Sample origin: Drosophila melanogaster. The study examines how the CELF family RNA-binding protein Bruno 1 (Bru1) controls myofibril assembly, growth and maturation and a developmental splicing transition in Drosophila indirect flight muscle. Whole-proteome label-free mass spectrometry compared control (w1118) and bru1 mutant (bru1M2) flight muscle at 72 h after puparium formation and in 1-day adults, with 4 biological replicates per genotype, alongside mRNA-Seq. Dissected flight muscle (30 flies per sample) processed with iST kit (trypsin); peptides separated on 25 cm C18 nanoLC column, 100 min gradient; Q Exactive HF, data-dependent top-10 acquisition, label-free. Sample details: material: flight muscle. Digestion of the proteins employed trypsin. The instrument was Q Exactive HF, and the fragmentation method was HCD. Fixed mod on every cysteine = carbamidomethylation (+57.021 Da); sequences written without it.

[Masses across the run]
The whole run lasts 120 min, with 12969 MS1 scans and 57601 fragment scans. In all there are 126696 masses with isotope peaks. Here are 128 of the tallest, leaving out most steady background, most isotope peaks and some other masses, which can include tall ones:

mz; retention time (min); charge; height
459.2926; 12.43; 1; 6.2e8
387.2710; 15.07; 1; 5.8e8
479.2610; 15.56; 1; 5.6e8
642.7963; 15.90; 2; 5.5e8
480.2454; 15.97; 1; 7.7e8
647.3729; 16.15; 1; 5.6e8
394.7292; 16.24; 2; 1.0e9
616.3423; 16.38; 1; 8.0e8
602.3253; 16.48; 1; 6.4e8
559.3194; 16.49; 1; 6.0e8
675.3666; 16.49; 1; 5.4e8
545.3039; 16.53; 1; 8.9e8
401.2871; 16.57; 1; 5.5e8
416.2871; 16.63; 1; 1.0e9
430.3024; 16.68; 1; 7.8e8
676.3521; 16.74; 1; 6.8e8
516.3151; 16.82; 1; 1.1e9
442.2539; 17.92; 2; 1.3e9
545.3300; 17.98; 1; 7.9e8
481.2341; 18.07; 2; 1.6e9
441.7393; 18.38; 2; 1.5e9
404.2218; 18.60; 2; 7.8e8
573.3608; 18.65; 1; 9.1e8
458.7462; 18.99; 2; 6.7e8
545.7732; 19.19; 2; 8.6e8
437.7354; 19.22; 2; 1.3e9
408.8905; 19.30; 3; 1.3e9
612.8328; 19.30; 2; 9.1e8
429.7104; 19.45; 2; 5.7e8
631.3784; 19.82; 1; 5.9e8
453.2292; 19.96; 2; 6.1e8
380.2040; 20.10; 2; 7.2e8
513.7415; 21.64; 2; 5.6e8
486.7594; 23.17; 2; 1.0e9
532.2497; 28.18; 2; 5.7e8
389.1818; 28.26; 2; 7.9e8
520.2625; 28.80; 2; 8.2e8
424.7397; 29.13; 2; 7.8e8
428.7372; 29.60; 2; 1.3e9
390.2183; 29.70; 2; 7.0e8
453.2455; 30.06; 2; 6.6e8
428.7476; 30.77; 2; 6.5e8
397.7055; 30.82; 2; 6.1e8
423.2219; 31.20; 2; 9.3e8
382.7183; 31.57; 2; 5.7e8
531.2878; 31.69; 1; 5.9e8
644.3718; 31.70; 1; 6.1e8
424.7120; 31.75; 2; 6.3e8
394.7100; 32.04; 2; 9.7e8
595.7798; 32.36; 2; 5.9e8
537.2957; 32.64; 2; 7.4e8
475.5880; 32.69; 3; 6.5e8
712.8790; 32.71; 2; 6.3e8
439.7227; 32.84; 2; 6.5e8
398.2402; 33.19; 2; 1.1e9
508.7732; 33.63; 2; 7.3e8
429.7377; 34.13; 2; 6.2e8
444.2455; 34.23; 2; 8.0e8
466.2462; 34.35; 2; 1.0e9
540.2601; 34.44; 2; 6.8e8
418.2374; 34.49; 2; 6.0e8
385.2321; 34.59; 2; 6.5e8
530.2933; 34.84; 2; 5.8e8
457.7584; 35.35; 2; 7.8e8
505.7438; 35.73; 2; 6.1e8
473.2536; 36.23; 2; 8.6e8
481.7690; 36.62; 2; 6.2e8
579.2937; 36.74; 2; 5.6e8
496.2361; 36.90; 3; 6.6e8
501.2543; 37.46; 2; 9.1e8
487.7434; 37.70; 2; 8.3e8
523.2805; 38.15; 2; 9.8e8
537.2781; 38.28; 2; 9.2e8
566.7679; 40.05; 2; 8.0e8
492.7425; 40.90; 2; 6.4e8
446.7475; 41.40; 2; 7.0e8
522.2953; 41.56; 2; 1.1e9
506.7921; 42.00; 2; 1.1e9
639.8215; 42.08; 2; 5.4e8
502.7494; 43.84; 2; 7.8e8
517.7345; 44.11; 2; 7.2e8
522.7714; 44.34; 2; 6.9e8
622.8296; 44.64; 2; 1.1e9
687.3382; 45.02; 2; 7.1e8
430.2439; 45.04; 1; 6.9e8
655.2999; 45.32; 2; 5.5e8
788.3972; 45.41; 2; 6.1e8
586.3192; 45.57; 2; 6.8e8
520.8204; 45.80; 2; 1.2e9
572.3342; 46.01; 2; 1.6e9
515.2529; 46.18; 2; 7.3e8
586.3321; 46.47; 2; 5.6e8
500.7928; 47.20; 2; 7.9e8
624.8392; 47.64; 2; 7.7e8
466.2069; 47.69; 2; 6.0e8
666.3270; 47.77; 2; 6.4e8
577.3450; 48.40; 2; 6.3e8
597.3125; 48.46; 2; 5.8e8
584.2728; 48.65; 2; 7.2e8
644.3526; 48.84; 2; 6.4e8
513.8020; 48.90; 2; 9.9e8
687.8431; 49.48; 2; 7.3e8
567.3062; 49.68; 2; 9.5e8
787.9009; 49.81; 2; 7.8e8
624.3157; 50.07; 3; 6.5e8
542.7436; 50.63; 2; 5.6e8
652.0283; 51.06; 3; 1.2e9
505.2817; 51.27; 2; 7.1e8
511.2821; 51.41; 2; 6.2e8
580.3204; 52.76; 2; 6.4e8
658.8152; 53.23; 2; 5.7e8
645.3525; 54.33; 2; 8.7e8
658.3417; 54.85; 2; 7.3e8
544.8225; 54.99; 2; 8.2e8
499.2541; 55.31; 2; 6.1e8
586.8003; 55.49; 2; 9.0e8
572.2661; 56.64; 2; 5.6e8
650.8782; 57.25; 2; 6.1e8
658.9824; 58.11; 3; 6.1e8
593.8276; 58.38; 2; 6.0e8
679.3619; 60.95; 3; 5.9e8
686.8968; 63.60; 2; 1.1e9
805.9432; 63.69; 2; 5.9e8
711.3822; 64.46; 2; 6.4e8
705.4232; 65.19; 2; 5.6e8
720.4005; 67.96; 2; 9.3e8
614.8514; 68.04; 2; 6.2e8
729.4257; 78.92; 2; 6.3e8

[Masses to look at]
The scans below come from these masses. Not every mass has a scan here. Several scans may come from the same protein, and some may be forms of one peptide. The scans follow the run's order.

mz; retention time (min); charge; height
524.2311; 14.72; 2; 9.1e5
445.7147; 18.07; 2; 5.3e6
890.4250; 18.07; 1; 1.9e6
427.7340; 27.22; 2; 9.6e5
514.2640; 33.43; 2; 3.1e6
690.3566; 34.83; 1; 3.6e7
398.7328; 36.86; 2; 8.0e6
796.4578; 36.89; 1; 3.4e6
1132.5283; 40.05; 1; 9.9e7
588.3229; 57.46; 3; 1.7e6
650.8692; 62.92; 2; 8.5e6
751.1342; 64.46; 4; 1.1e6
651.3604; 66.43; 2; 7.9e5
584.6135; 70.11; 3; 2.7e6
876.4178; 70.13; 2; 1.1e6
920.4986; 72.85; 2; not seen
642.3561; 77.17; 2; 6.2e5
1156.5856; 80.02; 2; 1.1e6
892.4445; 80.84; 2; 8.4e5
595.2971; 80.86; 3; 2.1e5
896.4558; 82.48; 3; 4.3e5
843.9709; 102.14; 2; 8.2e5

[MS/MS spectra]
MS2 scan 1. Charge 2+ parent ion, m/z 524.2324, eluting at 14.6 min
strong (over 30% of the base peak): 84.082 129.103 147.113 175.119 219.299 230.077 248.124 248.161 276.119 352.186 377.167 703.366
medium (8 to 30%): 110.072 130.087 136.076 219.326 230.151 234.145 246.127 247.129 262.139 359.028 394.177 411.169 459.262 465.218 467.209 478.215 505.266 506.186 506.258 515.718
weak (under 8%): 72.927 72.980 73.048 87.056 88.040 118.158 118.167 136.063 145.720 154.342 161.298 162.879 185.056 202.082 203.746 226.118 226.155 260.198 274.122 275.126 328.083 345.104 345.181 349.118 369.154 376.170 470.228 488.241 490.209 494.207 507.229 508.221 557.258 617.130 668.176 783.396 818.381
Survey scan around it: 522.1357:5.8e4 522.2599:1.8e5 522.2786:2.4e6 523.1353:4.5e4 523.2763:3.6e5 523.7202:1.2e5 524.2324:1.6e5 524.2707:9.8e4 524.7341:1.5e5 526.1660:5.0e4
Peak labels:
- 147.113: y1 +K
- 234.145: y2 +S
- 478.215: y4 +DE
- 703.366: y6 +PK
- 352.186: y6²⁺
- 818.381: y7 +D
- 467.209: y8²⁺ +D
- 230.077: b2 +ND
- 345.104: b3 +D
- 129.103: y1-H2O
- 130.087: y1-NH3
- 345.181: y3-H2O
- 87.056: a1
- 202.082: a2
- 515.718: parent-NH3²⁺
- 470.228: internal PKDE
- 557.258: internal PKDES
- 84.082: immonium K-NH3
- 88.040: immonium D
Candidate: NDDPKDESK
Confidence: 99%
Next best: none found
Source protein: GH07286p (Dmel\CG13850, Q9VD14)

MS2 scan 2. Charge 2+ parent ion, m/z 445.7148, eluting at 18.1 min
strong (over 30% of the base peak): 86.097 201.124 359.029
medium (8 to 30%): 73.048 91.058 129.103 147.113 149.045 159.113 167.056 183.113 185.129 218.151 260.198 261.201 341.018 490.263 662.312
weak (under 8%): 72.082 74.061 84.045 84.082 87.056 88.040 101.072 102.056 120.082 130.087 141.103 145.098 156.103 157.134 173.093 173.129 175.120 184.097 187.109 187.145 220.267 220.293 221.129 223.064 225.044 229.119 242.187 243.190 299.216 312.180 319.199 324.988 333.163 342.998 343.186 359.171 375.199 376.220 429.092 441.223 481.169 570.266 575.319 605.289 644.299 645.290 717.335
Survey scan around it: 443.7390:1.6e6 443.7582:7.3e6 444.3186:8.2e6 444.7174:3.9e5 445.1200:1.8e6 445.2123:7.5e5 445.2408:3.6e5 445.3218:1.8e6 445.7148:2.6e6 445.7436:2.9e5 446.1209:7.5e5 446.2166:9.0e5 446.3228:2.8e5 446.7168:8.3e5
Peak labels:
- 147.113: y1 +K
- 218.151: y2 +A
- 319.199: y3 +T
- 376.220: y4 +G
- 490.263: y5 +N
- 605.289: y6 +D
- 662.312: y7 +G
- 229.119: b2 +DL
- 129.103: y1-H2O
- 130.087: y1-NH3
- 644.299: y7-H2O
- 645.290: y7-NH3
- 88.040: a1
- 201.124: a2
- 145.098: internal TA-CO
- 173.093: internal TA
- 74.061: immonium T
- 84.082: immonium K-NH3
- 86.097: immonium L/I
- 87.056: immonium N
Candidate: DLGDNGTAK
Confidence: 99%
Next best: none found
Source protein: GH07286p (Dmel\CG13850, Q9VD14)

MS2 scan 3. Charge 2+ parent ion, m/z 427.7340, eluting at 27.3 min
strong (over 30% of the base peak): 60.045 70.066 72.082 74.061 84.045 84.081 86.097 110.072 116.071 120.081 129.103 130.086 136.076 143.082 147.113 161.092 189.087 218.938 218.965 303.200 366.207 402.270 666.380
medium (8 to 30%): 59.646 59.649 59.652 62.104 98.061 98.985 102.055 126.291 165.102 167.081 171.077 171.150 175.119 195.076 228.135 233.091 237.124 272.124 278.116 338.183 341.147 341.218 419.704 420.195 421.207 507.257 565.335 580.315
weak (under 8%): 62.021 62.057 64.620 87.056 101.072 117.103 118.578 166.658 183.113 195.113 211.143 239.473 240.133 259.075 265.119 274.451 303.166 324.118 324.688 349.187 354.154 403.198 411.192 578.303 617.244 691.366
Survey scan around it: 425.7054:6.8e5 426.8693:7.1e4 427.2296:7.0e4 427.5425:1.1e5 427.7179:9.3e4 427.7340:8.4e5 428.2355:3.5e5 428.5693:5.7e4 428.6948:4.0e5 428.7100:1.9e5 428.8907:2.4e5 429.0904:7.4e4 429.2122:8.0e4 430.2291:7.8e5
Peak labels:
- 147.113: y1 +K
- 303.200: y3 +GV
- 402.270: y4 +V
- 565.335: y5 +Y
- 666.380: y6 +T
- 189.087: b2 +ST
- 129.103: y1-H2O
- 130.086: y1-NH3
- 324.688: y6-H2O²⁺
- 171.077: b2-H2O
- 272.124: b3-H2O
- 60.045: a1
- 161.092: a2
- 421.207: internal TYVG
- 72.082: immonium V
- 74.061: immonium T
- 84.081: immonium K-NH3
- 136.076: immonium Y
Candidate: STTYVGVK
Confidence: 98%
Next best: none found
Source protein: Copper transport protein ATOX1 (Atox1, M9PD88)

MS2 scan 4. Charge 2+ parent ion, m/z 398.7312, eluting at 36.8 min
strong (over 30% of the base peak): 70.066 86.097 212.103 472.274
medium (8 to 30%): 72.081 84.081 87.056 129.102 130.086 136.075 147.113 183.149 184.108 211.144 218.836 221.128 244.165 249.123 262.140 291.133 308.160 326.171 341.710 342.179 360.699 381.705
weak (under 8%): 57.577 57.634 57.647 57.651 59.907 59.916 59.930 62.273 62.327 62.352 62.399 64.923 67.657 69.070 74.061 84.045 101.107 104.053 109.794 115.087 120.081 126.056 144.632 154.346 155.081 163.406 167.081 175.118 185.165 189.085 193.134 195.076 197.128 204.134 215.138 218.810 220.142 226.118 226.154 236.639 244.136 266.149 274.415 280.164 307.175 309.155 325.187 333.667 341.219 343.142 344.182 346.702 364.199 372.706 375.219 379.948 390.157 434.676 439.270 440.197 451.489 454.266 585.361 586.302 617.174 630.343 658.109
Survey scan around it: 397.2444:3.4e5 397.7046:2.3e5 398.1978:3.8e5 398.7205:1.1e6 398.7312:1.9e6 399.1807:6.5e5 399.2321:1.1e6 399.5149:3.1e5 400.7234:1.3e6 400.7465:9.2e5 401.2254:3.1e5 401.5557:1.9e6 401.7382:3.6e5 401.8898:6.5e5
Peak labels:
- 147.113: y1 +K
- 262.140: y2 +D
- 375.219: y3 +L
- 472.274: y4 +P
- 236.639: y4²⁺
- 585.361: y5 +L
- 341.710: y6²⁺ +P
- 212.103: b2 +NP
- 325.187: b3 +L
- 129.102: y1-H2O
- 130.086: y1-NH3
- 454.266: y4-H2O
- 195.076: b2-NH3
- 307.175: b3-H2O
- 308.160: b3-NH3
- 87.056: a1
- 184.108: a2
- 183.149: internal PL-CO
- 211.144: internal PL
- 326.171: internal PLD
- 70.066: immonium P
- 84.081: immonium K-NH3
- 86.097: immonium L/I
- 101.107: immonium K
Candidate: NPLPLDK
Confidence: 99%
Next best: none found
Source protein: GH07286p (Dmel\CG13850, Q9VD14)

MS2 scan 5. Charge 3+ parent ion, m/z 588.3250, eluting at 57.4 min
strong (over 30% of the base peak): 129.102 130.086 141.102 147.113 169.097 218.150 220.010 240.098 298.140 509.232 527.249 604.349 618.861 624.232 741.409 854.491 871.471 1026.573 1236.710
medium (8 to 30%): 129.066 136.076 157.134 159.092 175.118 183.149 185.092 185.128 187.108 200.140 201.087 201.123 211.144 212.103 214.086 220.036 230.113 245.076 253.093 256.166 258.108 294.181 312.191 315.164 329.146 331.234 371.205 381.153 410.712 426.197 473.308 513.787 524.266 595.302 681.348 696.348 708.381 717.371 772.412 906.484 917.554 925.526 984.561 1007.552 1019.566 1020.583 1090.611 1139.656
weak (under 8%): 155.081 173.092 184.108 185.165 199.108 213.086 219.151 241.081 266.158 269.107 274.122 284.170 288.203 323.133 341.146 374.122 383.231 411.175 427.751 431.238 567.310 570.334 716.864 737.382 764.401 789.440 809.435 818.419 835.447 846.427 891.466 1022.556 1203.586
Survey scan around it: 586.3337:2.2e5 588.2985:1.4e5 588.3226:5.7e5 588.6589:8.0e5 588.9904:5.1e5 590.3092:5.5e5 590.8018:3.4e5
Peak labels:
- 147.113: y1 +K
- 218.150: y2 +A
- 331.234: y3 +L
- 473.308: y5 +AA
- 604.349: y6 +M
- 741.409: y7 +H
- 371.205: y7²⁺
- 854.491: y8 +L
- 427.751: y8²⁺
- 925.526: y9 +A
- 1026.573: y10 +T
- 513.787: y10²⁺
- 1139.656: y11 +L
- 570.334: y11²⁺
- 1236.710: y12 +P
- 618.861: y12²⁺
- 169.097: b2 +PA
- 298.140: b3 +E
- 426.197: b4 +Q
- 527.249: b5 +T
- 737.382: b7 +PL
- 1022.556: b10 +TAL
- 681.348: b13²⁺ +HMA
- 716.864: b14²⁺ +A
- 129.102: y1-H2O
- 130.086: y1-NH3
- 200.140: y2-H2O
- 201.123: y2-NH3
- 509.232: b5-H2O
- 891.466: b9-H2O
- 764.401: b15-H2O²⁺
- 141.102: a2
- 155.081: internal TA-H2O
- 157.134: internal AL-CO
- 173.092: internal TA
- 183.149: internal PL-CO
- 185.128: internal AL
- 199.108: internal TP
- 201.087: internal AE
- 211.144: internal PL
- 212.103: internal QT-H2O
- 230.113: internal QT
- 240.098: internal EQ-H2O
- 256.166: internal AAL
- 258.108: internal EQ
- 269.107: internal HM
- 274.122: internal MAA
- 294.181: internal TPL-H2O
- 312.191: internal TPL
- 329.146: internal AEQ
- 383.231: internal PLTA
- 717.371: b14²⁺ M+1
Candidate: PAEQTPLTALHMAALAK
Confidence: 99%
Next best: none found
Source protein: Uncharacterized protein, isoform B (CT19744, A0A0B4K6I6)

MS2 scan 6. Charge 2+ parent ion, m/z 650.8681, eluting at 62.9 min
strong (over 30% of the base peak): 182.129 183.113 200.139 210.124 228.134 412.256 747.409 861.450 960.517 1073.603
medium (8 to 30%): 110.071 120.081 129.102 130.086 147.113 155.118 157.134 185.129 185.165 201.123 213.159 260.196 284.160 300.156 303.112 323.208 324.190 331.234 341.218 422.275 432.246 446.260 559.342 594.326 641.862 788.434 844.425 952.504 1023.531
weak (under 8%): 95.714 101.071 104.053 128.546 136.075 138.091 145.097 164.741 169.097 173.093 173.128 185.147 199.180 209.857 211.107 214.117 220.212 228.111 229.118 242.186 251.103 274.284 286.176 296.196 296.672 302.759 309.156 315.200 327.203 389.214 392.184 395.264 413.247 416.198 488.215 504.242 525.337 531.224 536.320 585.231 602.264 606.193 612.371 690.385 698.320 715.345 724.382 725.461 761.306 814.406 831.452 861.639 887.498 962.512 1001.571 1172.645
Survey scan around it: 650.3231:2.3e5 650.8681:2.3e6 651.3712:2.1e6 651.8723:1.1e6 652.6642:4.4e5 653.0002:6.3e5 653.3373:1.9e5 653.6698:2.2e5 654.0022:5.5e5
Peak labels:
- 147.113: y1 +K
- 260.196: y2 +L
- 331.234: y3 +A
- 446.260: y4 +D
- 559.342: y5 +L
- 690.385: y6 +M
- 747.409: y7 +G
- 861.450: y8 +N
- 960.517: y9 +V
- 1073.603: y10 +L
- 228.134: b2 +QV
- 341.218: b3 +L
- 129.102: y1-H2O
- 130.086: y1-NH3
- 242.186: y2-H2O
- 844.425: y8-NH3
- 210.124: b2-H2O
- 211.107: b2-NH3
- 323.208: b3-H2O
- 324.190: b3-NH3
- 422.275: b4-H2O
- 536.320: b5-H2O
- 594.326: b6-NH3
- 724.382: b7-H2O
- 1023.531: b10-H2O
- 101.071: a1
- 200.139: a2
- 641.862: parent-H2O²⁺
- 157.134: internal AL-CO
- 185.129: internal AL
- 185.165: internal VL-CO
- 201.123: internal LD-CO
- 213.159: internal VL
- 214.117: internal VN
- 229.118: internal LD
- 300.156: internal LDA
- 303.112: internal NGM
- 327.203: internal LVN
- 416.198: internal NGML
- 104.053: immonium M
Candidate: QVLVNGMLDALK
Confidence: 99%
Next best: none found
Source protein: GH07286p (Dmel\CG13850, Q9VD14)

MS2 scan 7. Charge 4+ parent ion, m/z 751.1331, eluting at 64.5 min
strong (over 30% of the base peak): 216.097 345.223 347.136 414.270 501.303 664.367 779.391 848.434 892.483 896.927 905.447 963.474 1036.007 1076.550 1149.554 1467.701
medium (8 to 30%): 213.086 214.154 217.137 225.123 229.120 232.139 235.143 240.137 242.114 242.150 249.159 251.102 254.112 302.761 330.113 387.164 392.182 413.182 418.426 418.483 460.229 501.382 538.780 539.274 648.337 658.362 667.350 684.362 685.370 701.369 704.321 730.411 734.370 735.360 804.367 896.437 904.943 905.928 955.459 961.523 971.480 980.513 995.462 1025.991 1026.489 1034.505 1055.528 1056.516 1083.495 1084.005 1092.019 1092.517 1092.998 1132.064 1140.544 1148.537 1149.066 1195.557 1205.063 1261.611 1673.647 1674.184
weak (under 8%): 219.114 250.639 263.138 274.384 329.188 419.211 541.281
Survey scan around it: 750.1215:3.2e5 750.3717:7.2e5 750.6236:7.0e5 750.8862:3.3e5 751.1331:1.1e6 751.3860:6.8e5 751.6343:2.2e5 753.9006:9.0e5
Peak labels:
- 414.270: y4
- 501.303: y5 +S
- 664.367: y6 +Y
- 779.391: y7 +D
- 892.483: y8 +I
- 1055.528: y9 +Y
- 1467.701: y12 +PEW
- 734.370: y12²⁺
- 685.370: b6
- 848.434: b7 +Y
- 961.523: b8 +I
- 1076.550: b9 +D
- 538.780: b9²⁺
- 242.150: y5-H2O²⁺
- 1149.554: y19-H2O²⁺
- 392.182: internal YID
- 413.182: internal PEW
- 735.360: internal PHHTVY
Candidate: IPHHTVYIDLSEKPEWYIDYSPLGK via the M+1 peak
Confidence: 90%
Next best: none found
Source protein: LD27185p (GstO2, Q7K206)

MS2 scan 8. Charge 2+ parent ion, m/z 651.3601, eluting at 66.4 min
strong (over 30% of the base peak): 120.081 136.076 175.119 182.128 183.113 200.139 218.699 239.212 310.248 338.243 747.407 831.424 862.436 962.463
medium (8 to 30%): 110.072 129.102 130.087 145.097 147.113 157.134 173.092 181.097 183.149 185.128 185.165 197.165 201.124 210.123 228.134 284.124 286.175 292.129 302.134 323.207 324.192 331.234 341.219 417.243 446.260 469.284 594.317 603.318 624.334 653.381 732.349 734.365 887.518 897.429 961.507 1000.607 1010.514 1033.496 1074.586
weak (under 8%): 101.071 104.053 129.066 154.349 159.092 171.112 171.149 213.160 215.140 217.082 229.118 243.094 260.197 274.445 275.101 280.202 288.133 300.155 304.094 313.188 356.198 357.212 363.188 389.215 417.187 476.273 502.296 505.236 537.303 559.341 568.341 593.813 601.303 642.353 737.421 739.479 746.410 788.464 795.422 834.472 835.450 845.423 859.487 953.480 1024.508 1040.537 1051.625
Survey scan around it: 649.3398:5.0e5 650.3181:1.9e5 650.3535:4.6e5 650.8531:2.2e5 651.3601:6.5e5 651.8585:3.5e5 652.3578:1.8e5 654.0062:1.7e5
Compared with scan 6, this peptide measures about 0.98 Da heavier. Shared peaks include scan 6's b2, b3, y1, y2, y3, y4, y5 and y7. Shifted by that mass: scan 6's y8 to 862.436, y9 to 961.507, y10 to 1074.586.
Peak labels:
- 147.113: y1 +K
- 260.197: y2 +L
- 331.234: y3 +A
- 446.260: y4 +D
- 559.341: y5 +L
- 747.407: y7 +GM
- 862.436: y8 +N[Deamidated]
- 961.507: y9 +V
- 1074.586: y10 +L
- 228.134: b2 +QV
- 341.219: b3 +L
- 129.102: y1-H2O
- 130.087: y1-NH3
- 210.123: b2-H2O
- 323.207: b3-H2O
- 324.192: b3-NH3
- 537.303: b5-H2O
- 953.480: b9-H2O
- 1024.508: b10-H2O
- 101.071: a1
- 200.139: a2
- 642.353: parent-H2O²⁺
- 300.155: internal LDA
- 304.094: internal N[Deamidated]GM
- 104.053: immonium M
Candidate: QVLVN[Deamidated]GMLDALK
Confidence: 99%
Next best: none found
Source protein: GH07286p (Dmel\CG13850, Q9VD14)

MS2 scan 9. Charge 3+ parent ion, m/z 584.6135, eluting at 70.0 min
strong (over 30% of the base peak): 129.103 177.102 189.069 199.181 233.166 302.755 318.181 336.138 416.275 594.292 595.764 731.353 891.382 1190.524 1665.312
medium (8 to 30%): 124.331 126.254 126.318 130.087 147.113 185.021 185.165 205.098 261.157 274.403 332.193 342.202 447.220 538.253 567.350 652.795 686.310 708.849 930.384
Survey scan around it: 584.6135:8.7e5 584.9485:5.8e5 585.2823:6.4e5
Peak labels:
- 147.113: y1 +K
- 261.157: y2 +N
- 332.193: y3 +A
- 447.220: y4 +D
- 594.292: y5 +F
- 731.353: y6 +H
- 891.382: y7 +C
- 538.253: y9²⁺ +AL
- 1190.524: y10 +D
- 595.764: y10²⁺
- 708.849: y12²⁺ +LI
- 189.069: b2 +MG
- 336.138: b3 +F
- 129.103: y1-H2O
- 130.087: y1-NH3
- 177.102: internal GF-CO
- 205.098: internal GF
- 318.181: internal GFL
- 342.202: internal LID
Candidate: MGFLIDALCHFDANK
Confidence: 99%
Next best: none found
Source protein: GH07286p (Dmel\CG13850, Q9VD14)

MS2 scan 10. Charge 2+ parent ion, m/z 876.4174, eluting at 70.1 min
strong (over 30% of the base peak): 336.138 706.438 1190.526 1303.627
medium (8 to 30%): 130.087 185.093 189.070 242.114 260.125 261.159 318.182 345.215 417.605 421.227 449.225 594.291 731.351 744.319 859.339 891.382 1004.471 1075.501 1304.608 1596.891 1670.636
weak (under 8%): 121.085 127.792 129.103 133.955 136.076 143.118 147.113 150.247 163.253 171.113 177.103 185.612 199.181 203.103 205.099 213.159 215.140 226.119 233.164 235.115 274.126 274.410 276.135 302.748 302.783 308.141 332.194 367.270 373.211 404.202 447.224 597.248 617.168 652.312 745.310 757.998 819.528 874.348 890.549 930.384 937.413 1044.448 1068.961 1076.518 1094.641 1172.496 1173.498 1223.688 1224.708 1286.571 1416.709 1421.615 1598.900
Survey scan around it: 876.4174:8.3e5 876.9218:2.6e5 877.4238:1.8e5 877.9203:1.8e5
Same neutral mass as scan 9, in a different charge state and at about the same time. Shared peaks include that scan's y1, y2, y3, y4, y5, y6, y7 and y10.
Peak labels:
- 147.113: y1 +K
- 261.159: y2 +N
- 332.194: y3 +A
- 447.224: y4 +D
- 594.291: y5 +F
- 731.351: y6 +H
- 891.382: y7 +C
- 1004.471: y8 +L
- 1075.501: y9 +A
- 1190.526: y10 +D
- 1303.627: y11 +I
- 652.312: y11²⁺
- 1416.709: y12 +L
- 189.070: b2 +MG
- 336.138: b3 +F
- 449.225: b4 +L
- 129.103: y1-H2O
- 130.087: y1-NH3
- 874.348: y7-NH3
- 1173.498: y10-NH3
- 1286.571: y11-NH3
- 308.141: a3
- 421.227: a4
- 177.103: internal GF-CO
- 205.099: internal GF
- 318.182: internal GFL
Candidate: MGFLIDALCHFDANK
Confidence: 99%
Next best: none found
Source protein: GH07286p (Dmel\CG13850, Q9VD14)

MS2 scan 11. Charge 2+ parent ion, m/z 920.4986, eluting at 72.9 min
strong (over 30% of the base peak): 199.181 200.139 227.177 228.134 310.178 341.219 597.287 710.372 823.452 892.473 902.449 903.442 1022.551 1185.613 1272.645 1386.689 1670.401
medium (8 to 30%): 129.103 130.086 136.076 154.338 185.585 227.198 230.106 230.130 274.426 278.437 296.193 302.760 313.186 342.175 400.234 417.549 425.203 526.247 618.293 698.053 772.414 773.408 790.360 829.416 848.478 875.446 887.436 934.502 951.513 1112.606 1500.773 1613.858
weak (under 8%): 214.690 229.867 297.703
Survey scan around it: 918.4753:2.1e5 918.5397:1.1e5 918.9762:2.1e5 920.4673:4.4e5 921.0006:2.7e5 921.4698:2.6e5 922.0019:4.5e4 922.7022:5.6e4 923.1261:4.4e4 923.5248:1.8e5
Peak labels:
- 310.178: y2 +YK
- 425.203: y3 +D
- 526.247: y4 +T
- 597.287: y5 +A
- 710.372: y6 +I
- 823.452: y7 +L
- 951.513: y8 +Q
- 1022.551: y9 +A
- 1185.613: y10 +Y
- 1272.645: y11 +S
- 1386.689: y12 +N
- 227.177: b2 +LL
- 341.219: b3 +N
- 129.103: y1-H2O
- 130.086: y1-NH3
- 1112.606: b10-H2O
- 199.181: a2
- 200.139: internal LN-CO
- 228.134: internal LN
- 313.186: internal AQL
- 342.175: internal NLN
- 136.076: immonium Y
Candidate: LLNLNSYAQLIATDYK
Confidence: 99%
Next best: none found
Source protein: GH07286p (Dmel\CG13850, Q9VD14)

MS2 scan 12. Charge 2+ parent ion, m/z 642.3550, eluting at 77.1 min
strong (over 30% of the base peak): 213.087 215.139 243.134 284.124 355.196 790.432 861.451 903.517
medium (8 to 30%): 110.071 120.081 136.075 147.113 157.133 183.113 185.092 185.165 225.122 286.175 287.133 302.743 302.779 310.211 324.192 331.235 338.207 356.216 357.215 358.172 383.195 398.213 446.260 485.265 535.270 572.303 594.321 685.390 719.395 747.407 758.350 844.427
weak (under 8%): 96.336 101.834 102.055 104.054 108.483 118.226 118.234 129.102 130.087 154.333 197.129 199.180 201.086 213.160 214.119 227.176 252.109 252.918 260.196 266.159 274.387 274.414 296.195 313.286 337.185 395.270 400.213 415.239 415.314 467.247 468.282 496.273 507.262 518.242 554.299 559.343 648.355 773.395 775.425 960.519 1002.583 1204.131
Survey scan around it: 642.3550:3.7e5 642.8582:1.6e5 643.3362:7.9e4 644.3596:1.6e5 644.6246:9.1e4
Relative to scan 6, this peptide measures about 17.03 Da lighter. The peaks in common include that scan's y1, y2, y3, y4, y5, y7, y8 and y9. Moved by the same mass: that scan's b3 to 324.192.
Peak labels:
- 147.113: y1 +K
- 260.196: y2 +L
- 331.235: y3 +A
- 446.260: y4 +D
- 559.343: y5 +L
- 747.407: y7 +GM
- 861.451: y8 +N
- 960.519: y9 +V
- 324.192: b3 +[Gln->pyro-Glu]-QVL
- 594.321: b6 +VNG
- 129.102: y1-H2O
- 130.087: y1-NH3
- 337.185: y6-NH3²⁺
- 844.427: y8-NH3
- 183.113: a2
- 296.195: a3
- 104.054: immonium M
Candidate: [Gln->pyro-Glu]-QVLVNGMLDALK
Confidence: 99%
Next best: none found
Source protein: GH07286p (Dmel\CG13850, Q9VD14)

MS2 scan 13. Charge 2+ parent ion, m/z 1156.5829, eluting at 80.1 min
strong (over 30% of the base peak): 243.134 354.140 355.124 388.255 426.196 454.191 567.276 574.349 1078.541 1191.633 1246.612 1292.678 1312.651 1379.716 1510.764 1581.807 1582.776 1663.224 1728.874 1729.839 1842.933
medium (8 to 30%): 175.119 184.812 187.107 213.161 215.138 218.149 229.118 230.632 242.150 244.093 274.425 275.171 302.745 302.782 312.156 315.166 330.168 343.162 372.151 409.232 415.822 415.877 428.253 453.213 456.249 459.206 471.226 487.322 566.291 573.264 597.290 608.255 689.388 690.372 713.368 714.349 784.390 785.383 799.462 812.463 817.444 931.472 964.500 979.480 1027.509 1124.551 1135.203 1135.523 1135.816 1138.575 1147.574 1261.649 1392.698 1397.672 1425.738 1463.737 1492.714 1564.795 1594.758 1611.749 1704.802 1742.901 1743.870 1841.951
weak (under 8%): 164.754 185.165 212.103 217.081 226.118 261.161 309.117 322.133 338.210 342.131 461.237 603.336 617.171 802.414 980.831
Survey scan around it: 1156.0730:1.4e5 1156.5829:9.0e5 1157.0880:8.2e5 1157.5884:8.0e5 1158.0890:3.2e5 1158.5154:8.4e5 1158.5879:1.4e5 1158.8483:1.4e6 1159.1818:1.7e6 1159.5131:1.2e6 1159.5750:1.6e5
Peak labels:
- 218.149: y2 +AK
- 275.171: y3 +G
- 388.255: y4 +L
- 487.322: y5 +V
- 574.349: y6 +S
- 689.388: y7 +D
- 817.444: y8 +Q
- 964.500: y9 +F
- 1078.541: y10 +N
- 1191.633: y11 +L
- 1292.678: y12 +T
- 1379.716: y13 +S
- 690.372: y13²⁺
- 1510.764: y14 +M
- 1581.807: y15 +A
- 1728.874: y16 +F
- 1841.951: y17 +L
- 372.151: b4
- 471.226: b5 +V
- 802.414: b8 +LFA
- 1564.795: y15-NH3
- 354.140: b4-H2O
- 355.124: b4-NH3
- 453.213: b5-H2O
- 454.191: b5-NH3
- 566.291: b6-H2O
- 567.276: b6-NH3
- 713.368: b7-H2O
- 714.349: b7-NH3
- 784.390: b8-H2O
- 785.383: b8-NH3
- 1147.574: parent-H2O²⁺
- 185.165: internal VL-CO
- 187.107: internal SV
- 213.161: internal VL
- 215.138: internal TL
- 242.150: internal LGA
- 244.093: internal QD
- 261.161: internal LF
- 343.162: internal AGDV
Candidate: QAGDVLFAMSTLNFQDSVLGAK
Confidence: 99%
Next best: none found
Source protein: GH07286p (Dmel\CG13850, Q9VD14)

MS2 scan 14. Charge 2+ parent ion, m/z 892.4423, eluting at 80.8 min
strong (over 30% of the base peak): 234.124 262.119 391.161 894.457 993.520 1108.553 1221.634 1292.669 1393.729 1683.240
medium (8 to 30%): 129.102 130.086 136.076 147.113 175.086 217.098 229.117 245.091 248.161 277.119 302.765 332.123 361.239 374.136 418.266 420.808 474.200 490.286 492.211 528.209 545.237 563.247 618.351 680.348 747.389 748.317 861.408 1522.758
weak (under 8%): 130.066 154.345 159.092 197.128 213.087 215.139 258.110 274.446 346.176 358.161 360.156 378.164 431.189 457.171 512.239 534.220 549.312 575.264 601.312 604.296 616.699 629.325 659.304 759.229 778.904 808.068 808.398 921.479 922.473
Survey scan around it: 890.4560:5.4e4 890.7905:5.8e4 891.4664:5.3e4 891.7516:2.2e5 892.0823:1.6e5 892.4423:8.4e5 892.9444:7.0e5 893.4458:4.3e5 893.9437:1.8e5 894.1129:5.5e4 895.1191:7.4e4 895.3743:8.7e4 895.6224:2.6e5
Peak labels:
- 147.113: y1 +K
- 248.161: y2 +T
- 361.239: y3 +I
- 490.286: y4 +E
- 618.351: y5 +Q
- 747.389: y6 +E
- 894.457: y7 +F
- 993.520: y8 +V
- 1108.553: y9 +D
- 1221.634: y10 +L
- 1292.669: y11 +A
- 1393.729: y12 +T
- 1522.758: y13 +E
- 262.119: b2 +NF
- 391.161: b3 +E
- 492.211: b4 +T
- 563.247: b5 +A
- 129.102: y1-H2O
- 130.086: y1-NH3
- 601.312: y5-NH3
- 245.091: b2-NH3
- 374.136: b3-NH3
- 474.200: b4-H2O
- 545.237: b5-H2O
- 659.304: b6-NH3
- 234.124: a2
- 197.128: internal IT-H2O
- 215.139: internal IT
- 229.117: internal LD
- 258.110: internal EQ
- 277.119: internal FE
- 360.156: internal FET-H2O
- 378.164: internal FET
- 534.220: internal FEQE
Candidate: NFETALDVFEQEITK
Confidence: 99%
Next best: none found
Source protein: LD27185p (GstO2, Q7K206)

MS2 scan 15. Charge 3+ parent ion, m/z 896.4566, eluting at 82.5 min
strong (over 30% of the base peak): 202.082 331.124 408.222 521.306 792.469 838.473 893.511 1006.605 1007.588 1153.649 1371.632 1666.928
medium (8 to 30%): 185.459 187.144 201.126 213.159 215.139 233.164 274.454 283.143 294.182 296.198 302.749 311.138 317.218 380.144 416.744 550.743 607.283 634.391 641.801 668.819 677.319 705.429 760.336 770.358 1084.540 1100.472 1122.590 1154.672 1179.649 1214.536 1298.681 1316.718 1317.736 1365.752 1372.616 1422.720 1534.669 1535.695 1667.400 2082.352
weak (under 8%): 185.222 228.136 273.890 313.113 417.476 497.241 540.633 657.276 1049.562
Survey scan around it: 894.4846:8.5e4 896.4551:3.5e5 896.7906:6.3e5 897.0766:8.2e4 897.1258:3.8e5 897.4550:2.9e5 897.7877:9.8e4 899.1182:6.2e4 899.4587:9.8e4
Peak labels:
- 294.182: y2 +FK
- 408.222: y3 +N
- 521.306: y4 +L
- 634.391: y5 +L
- 705.429: y6 +A
- 792.469: y7 +S
- 893.511: y8 +T
- 1006.605: y9 +L
- 1153.649: y10 +F
- 1316.718: y11 +Y
- 1122.590: y19²⁺
- 202.082: b2 +NS
- 331.124: b3 +E
- 760.336: b6 +ICR
- 1100.472: b9 +PQD
- 550.743: b9²⁺
- 607.283: b10²⁺ +L
- 1371.632: b12 +SA
- 1534.669: b13 +Y
- 313.113: b3-H2O
- 641.801: b11-H2O²⁺
- 677.319: b12-H2O²⁺
- 187.144: internal LT-CO
- 215.139: internal LT
- 228.136: internal LN
- 283.143: internal YF-CO
- 311.138: internal YF
Candidate: NSEICRPQDLSAYFLTSALLNFK
Confidence: 99%
Next best: none found
Source protein: GH07286p (Dmel\CG13850, Q9VD14)

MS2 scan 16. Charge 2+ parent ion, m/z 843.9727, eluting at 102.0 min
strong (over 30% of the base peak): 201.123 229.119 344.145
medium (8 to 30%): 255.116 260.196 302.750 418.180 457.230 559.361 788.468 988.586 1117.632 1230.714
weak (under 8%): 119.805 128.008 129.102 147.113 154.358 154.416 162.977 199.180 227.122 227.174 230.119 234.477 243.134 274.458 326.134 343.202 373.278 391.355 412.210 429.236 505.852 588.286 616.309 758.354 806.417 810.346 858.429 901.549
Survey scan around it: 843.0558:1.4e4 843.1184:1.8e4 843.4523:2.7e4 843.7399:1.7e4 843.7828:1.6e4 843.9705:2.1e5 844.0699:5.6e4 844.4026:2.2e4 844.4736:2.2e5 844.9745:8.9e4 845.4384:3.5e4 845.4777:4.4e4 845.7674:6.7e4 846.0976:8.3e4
Peak labels:
- 147.113: y1 +K
- 260.196: y2 +L
- 373.278: y3 +L
- 559.361: y4 +W
- 788.468: y6 +TQ
- 901.549: y7 +L
- 988.586: y8 +S
- 1117.632: y9 +E
- 1230.714: y10 +L
- 229.119: b2 +DL
- 344.145: b3 +D
- 457.230: b4 +I
- 129.102: y1-H2O
- 326.134: b3-H2O
- 201.123: a2
- 429.236: a4
- 199.180: internal IL-CO
- 227.174: internal IL
- 243.134: internal LE
Candidate: DLDILESLTQWLLK
Confidence: 99%
Next best: none found
Source protein: GH07286p (Dmel\CG13850, Q9VD14)

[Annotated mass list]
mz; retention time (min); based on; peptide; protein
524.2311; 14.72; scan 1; NDDPKDESK; GH07286p (Q9VD14)
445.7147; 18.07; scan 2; DLGDNGTAK; GH07286p (Q9VD14)
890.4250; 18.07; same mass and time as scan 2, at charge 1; DLGDNGTAK; GH07286p (Q9VD14)
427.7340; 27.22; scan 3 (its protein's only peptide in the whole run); STTYVGVK; Atox1 (rests on one peptide)
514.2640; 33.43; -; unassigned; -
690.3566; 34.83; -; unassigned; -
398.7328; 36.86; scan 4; NPLPLDK; GH07286p (Q9VD14)
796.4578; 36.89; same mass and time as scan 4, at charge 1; NPLPLDK; GH07286p (Q9VD14)
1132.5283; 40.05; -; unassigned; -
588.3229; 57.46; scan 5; PAEQTPLTALHMAALAK; Uncharacterized protein, isoform B (A0A0B4K6I6)
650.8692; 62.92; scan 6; QVLVNGMLDALK; GH07286p (Q9VD14)
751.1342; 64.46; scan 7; IPHHTVYIDLSEKPEWYIDYSPLGK via the M+1 peak; GstO2
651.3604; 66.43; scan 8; QVLVN[Deamidated]GMLDALK; GH07286p (Q9VD14)
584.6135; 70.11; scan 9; MGFLIDALCHFDANK; GH07286p (Q9VD14)
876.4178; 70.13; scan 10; MGFLIDALCHFDANK; GH07286p (Q9VD14)
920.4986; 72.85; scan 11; LLNLNSYAQLIATDYK; GH07286p (Q9VD14)
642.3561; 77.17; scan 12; [Gln->pyro-Glu]-QVLVNGMLDALK; GH07286p (Q9VD14)
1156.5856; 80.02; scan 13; QAGDVLFAMSTLNFQDSVLGAK; GH07286p (Q9VD14)
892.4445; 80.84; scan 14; NFETALDVFEQEITK; GstO2
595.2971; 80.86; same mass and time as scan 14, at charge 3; NFETALDVFEQEITK; GstO2
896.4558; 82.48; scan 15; NSEICRPQDLSAYFLTSALLNFK; GH07286p (Q9VD14)
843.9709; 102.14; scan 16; DLDILESLTQWLLK; GH07286p (Q9VD14)

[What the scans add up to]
- Scans 1, 2, 4, 6, 8, 9, 10, 11, 12, 13, 15 and 16: 9 peptides of GH07286p (Dmel\CG13850, Q9VD14). These scans cover residues 72-80, 163-171, 241-262, 295-331, 402-417, 439-450 and 467-488 of its 564 residues.
- Scans 7 and 14: 2 peptides of LD27185p (GstO2, Q7K206). These scans cover residues 63-87 and 163-177 of its 267 residues.